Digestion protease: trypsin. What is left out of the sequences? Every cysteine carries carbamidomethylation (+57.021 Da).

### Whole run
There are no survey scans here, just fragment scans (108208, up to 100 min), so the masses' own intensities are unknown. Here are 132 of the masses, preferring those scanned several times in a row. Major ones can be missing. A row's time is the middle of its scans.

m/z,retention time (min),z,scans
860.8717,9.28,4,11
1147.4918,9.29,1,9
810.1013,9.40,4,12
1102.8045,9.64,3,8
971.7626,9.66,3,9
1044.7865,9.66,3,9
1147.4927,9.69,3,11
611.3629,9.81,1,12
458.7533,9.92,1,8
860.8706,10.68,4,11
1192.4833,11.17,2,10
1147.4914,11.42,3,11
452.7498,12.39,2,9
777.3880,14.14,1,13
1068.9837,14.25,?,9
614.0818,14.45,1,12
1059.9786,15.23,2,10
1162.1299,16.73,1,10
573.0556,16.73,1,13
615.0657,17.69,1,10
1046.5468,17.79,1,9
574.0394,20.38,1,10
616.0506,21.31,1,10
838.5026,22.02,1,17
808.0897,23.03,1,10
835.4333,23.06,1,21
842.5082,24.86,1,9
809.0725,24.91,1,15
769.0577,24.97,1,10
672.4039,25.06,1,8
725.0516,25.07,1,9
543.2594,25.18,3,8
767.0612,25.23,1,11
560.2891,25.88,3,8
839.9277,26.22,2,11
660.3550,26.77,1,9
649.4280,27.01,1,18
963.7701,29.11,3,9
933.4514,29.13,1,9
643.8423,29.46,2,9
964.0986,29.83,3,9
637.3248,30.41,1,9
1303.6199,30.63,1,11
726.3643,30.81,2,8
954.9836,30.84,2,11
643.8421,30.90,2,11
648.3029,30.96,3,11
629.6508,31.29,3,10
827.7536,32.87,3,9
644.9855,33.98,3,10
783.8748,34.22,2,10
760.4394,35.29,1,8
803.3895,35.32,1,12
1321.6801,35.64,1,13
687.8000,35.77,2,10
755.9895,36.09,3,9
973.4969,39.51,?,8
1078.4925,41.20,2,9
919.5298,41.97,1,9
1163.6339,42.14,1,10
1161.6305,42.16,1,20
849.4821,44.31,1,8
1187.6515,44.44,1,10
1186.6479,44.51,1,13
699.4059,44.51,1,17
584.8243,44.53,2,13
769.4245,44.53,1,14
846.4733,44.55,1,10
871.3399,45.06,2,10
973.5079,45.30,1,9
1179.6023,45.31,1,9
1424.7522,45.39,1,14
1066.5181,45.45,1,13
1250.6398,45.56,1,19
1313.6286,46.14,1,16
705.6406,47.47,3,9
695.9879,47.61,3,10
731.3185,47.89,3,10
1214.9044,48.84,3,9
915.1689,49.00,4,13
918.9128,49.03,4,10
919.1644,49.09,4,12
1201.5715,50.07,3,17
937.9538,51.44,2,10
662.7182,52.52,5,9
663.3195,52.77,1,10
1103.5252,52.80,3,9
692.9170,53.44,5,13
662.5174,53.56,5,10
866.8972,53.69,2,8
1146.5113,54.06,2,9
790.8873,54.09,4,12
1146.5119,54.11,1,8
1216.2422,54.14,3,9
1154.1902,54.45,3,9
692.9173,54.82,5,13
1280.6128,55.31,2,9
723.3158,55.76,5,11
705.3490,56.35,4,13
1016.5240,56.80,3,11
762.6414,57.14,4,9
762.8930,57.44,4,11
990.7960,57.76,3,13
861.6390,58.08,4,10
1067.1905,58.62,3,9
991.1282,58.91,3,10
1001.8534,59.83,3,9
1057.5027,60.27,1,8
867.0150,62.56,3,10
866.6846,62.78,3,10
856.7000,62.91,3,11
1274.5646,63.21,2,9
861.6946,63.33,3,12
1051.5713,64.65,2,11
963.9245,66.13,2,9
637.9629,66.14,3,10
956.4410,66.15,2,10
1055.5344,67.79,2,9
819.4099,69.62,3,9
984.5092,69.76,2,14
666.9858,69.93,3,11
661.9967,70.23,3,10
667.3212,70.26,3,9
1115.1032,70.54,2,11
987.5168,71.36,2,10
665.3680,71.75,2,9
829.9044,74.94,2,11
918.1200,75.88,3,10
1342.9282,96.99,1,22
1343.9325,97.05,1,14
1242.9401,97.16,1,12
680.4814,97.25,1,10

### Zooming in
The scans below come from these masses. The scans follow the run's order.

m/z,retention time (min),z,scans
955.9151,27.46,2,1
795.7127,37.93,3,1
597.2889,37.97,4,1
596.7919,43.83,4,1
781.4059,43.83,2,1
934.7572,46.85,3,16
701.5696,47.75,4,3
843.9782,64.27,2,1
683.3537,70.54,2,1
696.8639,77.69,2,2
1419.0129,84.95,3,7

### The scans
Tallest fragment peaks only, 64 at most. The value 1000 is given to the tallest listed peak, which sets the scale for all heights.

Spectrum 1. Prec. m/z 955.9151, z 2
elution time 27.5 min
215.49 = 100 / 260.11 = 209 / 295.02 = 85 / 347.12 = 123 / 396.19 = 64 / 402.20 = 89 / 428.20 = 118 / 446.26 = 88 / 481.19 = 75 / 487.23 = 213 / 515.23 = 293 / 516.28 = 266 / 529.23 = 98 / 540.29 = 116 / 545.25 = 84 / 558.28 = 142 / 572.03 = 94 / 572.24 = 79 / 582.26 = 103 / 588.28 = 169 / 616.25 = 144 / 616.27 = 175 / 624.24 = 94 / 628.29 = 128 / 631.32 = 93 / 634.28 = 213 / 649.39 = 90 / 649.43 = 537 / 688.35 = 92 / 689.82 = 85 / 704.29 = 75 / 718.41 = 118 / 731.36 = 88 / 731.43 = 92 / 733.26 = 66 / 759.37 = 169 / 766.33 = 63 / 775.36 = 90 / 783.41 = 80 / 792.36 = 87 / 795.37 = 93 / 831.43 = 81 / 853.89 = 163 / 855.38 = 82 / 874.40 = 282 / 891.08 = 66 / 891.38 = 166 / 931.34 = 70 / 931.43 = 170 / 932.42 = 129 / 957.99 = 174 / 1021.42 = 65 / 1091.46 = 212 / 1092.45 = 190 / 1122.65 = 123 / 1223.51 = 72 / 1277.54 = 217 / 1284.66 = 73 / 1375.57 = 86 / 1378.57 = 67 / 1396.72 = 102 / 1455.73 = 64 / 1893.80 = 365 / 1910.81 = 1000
Proposed peptides:
- AMGSSVTWCGDAGDAQAAR, confident, 99%
Fragment matches:
m/z 1910.81: precursor
m/z 515.23: b6-H2O
m/z 874.40: y9
m/z 516.28: y5
m/z 1277.54: y12
m/z 634.28: b7
m/z 1091.46: y11
m/z 616.27: b7-H2O
m/z 931.43: y10
m/z 759.37: y8
m/z 631.32: y6
m/z 688.35: y7
m/z 1223.51: b12
m/z 1378.57: y13

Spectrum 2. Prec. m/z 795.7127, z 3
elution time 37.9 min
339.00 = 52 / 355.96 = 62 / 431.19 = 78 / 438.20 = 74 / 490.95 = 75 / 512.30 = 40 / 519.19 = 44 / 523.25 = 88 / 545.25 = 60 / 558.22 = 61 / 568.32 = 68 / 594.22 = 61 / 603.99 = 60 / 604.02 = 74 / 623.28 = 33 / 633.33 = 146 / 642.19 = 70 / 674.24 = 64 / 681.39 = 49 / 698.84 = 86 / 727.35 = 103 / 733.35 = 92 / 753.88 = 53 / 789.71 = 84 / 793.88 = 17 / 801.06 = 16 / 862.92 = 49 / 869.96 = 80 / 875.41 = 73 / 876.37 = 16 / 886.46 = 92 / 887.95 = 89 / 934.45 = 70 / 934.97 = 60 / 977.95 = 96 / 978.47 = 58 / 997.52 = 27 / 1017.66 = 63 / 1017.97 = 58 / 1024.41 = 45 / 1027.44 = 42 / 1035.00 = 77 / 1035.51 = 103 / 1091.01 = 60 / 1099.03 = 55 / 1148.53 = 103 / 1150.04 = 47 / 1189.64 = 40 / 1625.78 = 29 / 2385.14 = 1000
Proposed peptides:
- TSQNSELN[Deamidated]NMQDLVEDYKKK, tentative, 50%
- TSQNSELNN[Deamidated]MQDLVEDYKKK, doubtful, 35%
Positional isomers that this scan does not fully resolve.
Fragment matches, assuming the first:
m/z 633.33: y10++
m/z 789.71: precursor-H2O+++
m/z 431.19: b4
m/z 1035.00: y17++
m/z 934.45: y15++
m/z 1099.03: y18++
m/z 681.39: y5
m/z 1625.78: y13

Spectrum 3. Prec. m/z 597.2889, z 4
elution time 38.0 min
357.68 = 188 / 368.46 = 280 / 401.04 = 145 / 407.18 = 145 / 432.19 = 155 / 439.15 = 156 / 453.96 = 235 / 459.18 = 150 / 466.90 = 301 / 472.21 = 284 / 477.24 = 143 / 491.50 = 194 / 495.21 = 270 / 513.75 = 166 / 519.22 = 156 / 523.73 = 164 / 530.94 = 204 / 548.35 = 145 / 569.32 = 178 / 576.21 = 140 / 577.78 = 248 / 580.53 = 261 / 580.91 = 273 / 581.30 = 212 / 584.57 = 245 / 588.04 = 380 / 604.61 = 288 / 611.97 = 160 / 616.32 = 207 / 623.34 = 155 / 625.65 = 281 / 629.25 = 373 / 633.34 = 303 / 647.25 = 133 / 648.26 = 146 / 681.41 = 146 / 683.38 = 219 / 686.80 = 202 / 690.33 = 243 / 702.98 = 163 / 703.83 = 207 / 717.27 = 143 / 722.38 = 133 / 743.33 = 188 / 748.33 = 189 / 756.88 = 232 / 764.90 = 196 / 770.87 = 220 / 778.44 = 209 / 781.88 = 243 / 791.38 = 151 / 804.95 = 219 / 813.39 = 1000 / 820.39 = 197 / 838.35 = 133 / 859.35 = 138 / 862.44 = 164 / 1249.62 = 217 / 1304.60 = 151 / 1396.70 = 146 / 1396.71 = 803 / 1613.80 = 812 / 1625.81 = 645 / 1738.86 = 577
Proposed peptides: unassigned

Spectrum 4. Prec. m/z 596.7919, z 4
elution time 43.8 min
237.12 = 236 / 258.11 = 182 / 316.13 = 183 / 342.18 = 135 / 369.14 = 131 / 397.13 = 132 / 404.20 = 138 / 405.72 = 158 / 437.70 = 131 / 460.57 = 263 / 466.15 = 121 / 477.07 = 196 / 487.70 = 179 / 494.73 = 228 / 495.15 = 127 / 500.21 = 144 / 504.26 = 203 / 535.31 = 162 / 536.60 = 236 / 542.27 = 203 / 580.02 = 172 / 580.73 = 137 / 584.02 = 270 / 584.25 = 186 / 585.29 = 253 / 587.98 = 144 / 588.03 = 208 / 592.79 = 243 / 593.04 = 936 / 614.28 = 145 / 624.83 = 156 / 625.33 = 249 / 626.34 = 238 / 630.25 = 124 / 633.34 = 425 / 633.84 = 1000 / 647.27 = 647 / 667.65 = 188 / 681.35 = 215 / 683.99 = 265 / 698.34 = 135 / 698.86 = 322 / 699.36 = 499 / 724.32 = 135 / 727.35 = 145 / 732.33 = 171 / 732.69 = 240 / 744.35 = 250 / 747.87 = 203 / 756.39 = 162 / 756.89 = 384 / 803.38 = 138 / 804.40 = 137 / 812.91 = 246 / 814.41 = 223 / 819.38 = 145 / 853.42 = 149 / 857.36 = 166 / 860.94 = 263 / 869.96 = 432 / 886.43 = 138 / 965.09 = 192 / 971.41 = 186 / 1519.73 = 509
Proposed peptides:
- TSQNSELNNMQDLVEDYKKK, fairly confident, 90%
Fragment matches:
m/z 647.27: b6
m/z 699.36: y11++ 13C
m/z 633.34: y10++
m/z 698.86: y11++
m/z 860.94: y14-NH3++
m/z 812.91: y13++
m/z 732.69: y18+++
m/z 504.26: y12+++
m/z 542.27: y13+++
m/z 971.41: b9-NH3
m/z 857.36: b8-NH3
m/z 405.72: y6++
m/z 624.83: y10-NH3++
m/z 500.21: b5-H2O
m/z 804.40: y13-NH3++
m/z 342.18: internal-LNN

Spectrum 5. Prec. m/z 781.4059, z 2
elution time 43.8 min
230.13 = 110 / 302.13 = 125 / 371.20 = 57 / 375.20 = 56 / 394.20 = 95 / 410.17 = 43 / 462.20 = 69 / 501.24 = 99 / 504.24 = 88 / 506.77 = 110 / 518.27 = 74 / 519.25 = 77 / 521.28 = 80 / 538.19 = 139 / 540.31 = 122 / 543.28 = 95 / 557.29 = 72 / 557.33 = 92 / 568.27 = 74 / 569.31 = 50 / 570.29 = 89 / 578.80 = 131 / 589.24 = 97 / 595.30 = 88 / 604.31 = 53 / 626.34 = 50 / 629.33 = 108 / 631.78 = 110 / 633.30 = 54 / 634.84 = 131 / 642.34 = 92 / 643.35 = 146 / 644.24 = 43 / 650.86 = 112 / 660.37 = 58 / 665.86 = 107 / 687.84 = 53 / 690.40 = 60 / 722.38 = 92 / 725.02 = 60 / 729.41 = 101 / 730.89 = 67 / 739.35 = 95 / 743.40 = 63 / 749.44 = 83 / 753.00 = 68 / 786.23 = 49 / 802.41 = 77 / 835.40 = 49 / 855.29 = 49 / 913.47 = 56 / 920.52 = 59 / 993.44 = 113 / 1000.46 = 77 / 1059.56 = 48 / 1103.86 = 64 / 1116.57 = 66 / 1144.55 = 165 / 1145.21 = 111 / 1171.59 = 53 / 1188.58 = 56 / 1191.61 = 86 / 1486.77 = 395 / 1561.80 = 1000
Proposed peptides:
- NKQFDKPTVEIWG, confident, 99%
Fragment matches:
m/z 1561.80: precursor
m/z 1486.77: b12
m/z 650.86: b11++
m/z 501.24: b4-NH3
m/z 642.34: b11-NH3++
m/z 504.24: y4
m/z 1191.61: y10
m/z 521.28: b9-NH3++
m/z 518.27: b4
m/z 371.20: b3
m/z 375.20: y3
m/z 633.30: b5

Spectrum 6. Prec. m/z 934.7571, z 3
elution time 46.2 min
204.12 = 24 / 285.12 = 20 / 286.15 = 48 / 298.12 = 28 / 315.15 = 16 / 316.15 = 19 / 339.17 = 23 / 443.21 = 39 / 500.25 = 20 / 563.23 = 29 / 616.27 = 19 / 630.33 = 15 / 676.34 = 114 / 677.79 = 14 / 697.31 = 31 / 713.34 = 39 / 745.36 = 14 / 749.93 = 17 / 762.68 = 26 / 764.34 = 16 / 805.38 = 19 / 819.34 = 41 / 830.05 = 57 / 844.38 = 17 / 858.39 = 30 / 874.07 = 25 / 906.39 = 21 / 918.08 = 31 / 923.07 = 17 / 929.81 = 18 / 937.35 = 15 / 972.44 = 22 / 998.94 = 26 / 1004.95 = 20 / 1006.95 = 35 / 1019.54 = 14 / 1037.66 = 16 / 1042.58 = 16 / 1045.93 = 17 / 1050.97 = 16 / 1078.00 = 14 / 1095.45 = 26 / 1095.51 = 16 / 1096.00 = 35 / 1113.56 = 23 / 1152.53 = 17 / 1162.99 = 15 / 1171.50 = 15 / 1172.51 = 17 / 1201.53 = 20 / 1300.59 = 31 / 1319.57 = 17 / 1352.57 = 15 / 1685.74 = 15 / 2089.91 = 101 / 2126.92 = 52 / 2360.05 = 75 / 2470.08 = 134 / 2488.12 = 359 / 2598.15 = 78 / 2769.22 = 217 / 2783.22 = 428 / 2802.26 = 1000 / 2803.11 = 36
Proposed peptides: unidentified

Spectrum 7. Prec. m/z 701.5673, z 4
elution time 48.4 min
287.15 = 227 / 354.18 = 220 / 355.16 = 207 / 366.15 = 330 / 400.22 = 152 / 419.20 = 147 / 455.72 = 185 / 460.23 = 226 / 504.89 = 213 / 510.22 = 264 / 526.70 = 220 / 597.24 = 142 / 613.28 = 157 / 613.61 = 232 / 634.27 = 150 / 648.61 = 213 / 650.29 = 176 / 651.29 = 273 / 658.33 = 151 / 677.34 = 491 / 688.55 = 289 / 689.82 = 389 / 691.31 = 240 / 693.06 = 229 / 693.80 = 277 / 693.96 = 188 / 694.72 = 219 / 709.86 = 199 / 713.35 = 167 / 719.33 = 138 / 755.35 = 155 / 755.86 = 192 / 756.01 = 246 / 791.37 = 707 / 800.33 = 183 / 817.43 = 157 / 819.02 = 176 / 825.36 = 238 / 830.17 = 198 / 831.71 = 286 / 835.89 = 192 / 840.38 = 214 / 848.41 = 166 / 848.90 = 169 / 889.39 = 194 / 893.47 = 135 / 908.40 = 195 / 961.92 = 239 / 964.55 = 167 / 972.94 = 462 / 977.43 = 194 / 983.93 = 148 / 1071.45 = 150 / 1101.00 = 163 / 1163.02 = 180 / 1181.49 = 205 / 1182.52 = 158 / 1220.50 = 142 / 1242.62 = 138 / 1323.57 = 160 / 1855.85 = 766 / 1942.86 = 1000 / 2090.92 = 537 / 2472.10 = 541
Proposed peptides:
- WQQGNVFSCSVMHEALHNHYTQ[Deamidated]K at M+1, doubtful, 25%
- WQQGN[Deamidated]VFSCSVMHEALHNHYTQ[Deamidated]K, doubtful, 5%
Fragment matches, assuming the first:
m/z 1942.86: y16
m/z 1855.85: y15
m/z 791.37: y6
m/z 677.34: y5
m/z 689.82: y11++
m/z 287.15: a2
m/z 460.23: y11+++
m/z 755.86: y12++ 13C
m/z 455.72: y7-H2O++
m/z 713.35: b6
m/z 848.41: y14++
m/z 755.35: y12++
m/z 597.24: b5-NH3

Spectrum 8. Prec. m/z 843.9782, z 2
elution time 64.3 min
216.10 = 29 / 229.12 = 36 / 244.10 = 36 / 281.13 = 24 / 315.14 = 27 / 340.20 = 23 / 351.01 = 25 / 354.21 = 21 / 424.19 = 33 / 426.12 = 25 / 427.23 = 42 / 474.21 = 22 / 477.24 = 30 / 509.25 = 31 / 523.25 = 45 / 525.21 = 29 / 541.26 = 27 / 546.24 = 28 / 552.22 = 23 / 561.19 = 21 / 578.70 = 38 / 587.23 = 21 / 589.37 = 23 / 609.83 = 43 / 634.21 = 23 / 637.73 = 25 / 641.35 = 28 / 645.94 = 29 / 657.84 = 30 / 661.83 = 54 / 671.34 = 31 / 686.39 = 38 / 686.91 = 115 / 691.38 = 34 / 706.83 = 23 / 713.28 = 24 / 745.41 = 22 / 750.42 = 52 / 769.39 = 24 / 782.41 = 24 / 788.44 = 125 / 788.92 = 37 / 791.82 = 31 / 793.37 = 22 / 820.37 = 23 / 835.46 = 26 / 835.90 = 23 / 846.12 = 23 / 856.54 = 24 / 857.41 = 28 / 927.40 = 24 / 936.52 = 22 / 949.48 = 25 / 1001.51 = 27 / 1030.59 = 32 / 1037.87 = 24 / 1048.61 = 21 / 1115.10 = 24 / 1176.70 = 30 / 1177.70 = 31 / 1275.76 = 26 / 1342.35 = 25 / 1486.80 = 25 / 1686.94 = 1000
Proposed peptides:
- DGAAPVKLSVNDFIIK, fairly confident, 90%
Fragment matches:
m/z 1686.94: precursor
m/z 686.91: y12++
m/z 244.10: b3
m/z 1030.59: y9-H2O
m/z 1177.70: y10 13C
m/z 657.84: b13++
m/z 1176.70: y10
m/z 216.10: a3
m/z 315.14: b4
m/z 835.46: precursor-NH3++
m/z 1275.76: y11
m/z 1048.61: y9

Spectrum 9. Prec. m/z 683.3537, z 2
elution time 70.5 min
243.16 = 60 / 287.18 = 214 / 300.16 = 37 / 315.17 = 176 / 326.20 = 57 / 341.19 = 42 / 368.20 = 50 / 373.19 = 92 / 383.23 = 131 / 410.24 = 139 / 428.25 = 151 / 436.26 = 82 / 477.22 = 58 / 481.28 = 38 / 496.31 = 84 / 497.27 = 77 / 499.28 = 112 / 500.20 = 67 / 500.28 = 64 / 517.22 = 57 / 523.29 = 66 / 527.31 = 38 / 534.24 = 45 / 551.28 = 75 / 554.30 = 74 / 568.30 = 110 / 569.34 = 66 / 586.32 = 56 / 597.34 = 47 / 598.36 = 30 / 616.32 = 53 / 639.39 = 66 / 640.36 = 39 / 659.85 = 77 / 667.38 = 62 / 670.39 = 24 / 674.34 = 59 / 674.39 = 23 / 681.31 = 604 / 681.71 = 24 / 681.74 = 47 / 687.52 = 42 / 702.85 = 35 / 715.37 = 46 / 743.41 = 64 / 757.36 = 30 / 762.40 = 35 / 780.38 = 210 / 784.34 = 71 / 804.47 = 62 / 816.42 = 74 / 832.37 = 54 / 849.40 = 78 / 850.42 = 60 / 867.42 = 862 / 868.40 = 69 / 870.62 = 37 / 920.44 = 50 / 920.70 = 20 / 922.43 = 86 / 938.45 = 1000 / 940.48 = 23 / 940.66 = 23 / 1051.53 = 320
Proposed peptides:
- SGGLLASVFGMGGGR, confident, 99%
Fragment matches:
m/z 938.45: y10
m/z 867.42: y9
m/z 681.31: y7
m/z 1051.53: y11
m/z 780.38: y8
m/z 315.17: b4
m/z 428.25: b5
m/z 410.24: b5-H2O
m/z 499.28: b6
m/z 568.30: b7-H2O
m/z 849.40: y9-H2O
m/z 667.38: b8-H2O
m/z 674.34: precursor-H2O++
m/z 477.22: y5
m/z 517.22: y6-NH3
m/z 586.32: b7
m/z 920.44: y10-H2O
m/z 534.24: y6
m/z 481.28: b6-H2O

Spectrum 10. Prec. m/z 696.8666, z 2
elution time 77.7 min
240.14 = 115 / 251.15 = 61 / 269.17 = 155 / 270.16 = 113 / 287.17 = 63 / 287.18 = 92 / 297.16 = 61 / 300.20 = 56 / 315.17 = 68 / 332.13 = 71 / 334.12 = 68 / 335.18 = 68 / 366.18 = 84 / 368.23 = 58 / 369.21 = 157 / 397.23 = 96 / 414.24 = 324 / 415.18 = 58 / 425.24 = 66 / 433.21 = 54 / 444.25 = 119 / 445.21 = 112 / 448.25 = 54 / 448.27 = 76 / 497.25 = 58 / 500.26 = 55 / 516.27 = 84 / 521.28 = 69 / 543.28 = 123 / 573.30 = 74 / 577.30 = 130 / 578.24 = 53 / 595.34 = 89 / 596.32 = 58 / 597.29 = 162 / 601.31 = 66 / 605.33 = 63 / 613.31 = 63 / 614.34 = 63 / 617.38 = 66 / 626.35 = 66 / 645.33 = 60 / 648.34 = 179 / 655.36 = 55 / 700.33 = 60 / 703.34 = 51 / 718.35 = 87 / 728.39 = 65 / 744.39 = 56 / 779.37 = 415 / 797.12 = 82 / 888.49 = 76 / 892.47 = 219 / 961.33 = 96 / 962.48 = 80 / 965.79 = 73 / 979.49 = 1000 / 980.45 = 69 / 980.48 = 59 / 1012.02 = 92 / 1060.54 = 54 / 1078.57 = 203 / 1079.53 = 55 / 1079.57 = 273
Proposed peptides:
- GGSIVSLMAELMGK, confident, 99%
Fragment matches:
m/z 979.49: y9
m/z 779.37: y7
m/z 414.24: b5
m/z 1079.57: y10 13C
m/z 892.47: y8
m/z 1078.57: y10
m/z 648.34: y6
m/z 577.30: y5
m/z 962.48: y9-NH3
m/z 332.13: internal-MAE
m/z 335.18: y3
m/z 614.34: b7
m/z 297.16: b4-H2O
m/z 596.32: y11++
m/z 448.25: y4
m/z 1060.54: y10-H2O

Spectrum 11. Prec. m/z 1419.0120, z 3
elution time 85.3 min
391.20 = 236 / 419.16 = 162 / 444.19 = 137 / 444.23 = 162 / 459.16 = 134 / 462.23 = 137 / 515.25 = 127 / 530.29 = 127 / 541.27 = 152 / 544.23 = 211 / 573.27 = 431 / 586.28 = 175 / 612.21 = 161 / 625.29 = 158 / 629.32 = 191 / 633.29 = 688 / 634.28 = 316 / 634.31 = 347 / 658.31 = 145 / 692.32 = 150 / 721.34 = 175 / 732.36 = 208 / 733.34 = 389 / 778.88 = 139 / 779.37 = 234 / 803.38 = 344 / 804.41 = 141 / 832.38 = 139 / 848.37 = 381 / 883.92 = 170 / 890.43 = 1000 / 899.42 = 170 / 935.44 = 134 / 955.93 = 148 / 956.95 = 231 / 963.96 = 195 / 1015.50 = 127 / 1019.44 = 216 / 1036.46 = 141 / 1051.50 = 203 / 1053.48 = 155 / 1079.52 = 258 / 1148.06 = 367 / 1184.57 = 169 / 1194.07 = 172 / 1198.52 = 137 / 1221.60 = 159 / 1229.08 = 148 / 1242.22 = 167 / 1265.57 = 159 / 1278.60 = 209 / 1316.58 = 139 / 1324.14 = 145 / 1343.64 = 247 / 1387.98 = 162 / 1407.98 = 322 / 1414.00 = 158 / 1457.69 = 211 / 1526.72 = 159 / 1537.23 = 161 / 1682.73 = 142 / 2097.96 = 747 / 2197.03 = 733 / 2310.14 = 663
Proposed peptides: none found

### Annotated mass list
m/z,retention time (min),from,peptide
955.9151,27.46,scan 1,AMGSSVTWCGDAGDAQAAR
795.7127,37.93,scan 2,TSQNSELN[Deamidated]NMQDLVEDYKKK (only a guess)
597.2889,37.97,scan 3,unknown
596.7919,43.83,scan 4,TSQNSELNNMQDLVEDYKKK
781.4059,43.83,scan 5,NKQFDKPTVEIWG
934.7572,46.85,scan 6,unknown
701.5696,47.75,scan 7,WQQGNVFSCSVMHEALHNHYTQ[Deamidated]K at M+1 (only a guess)
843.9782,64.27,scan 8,DGAAPVKLSVNDFIIK
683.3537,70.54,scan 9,SGGLLASVFGMGGGR
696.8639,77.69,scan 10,GGSIVSLMAELMGK
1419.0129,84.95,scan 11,unknown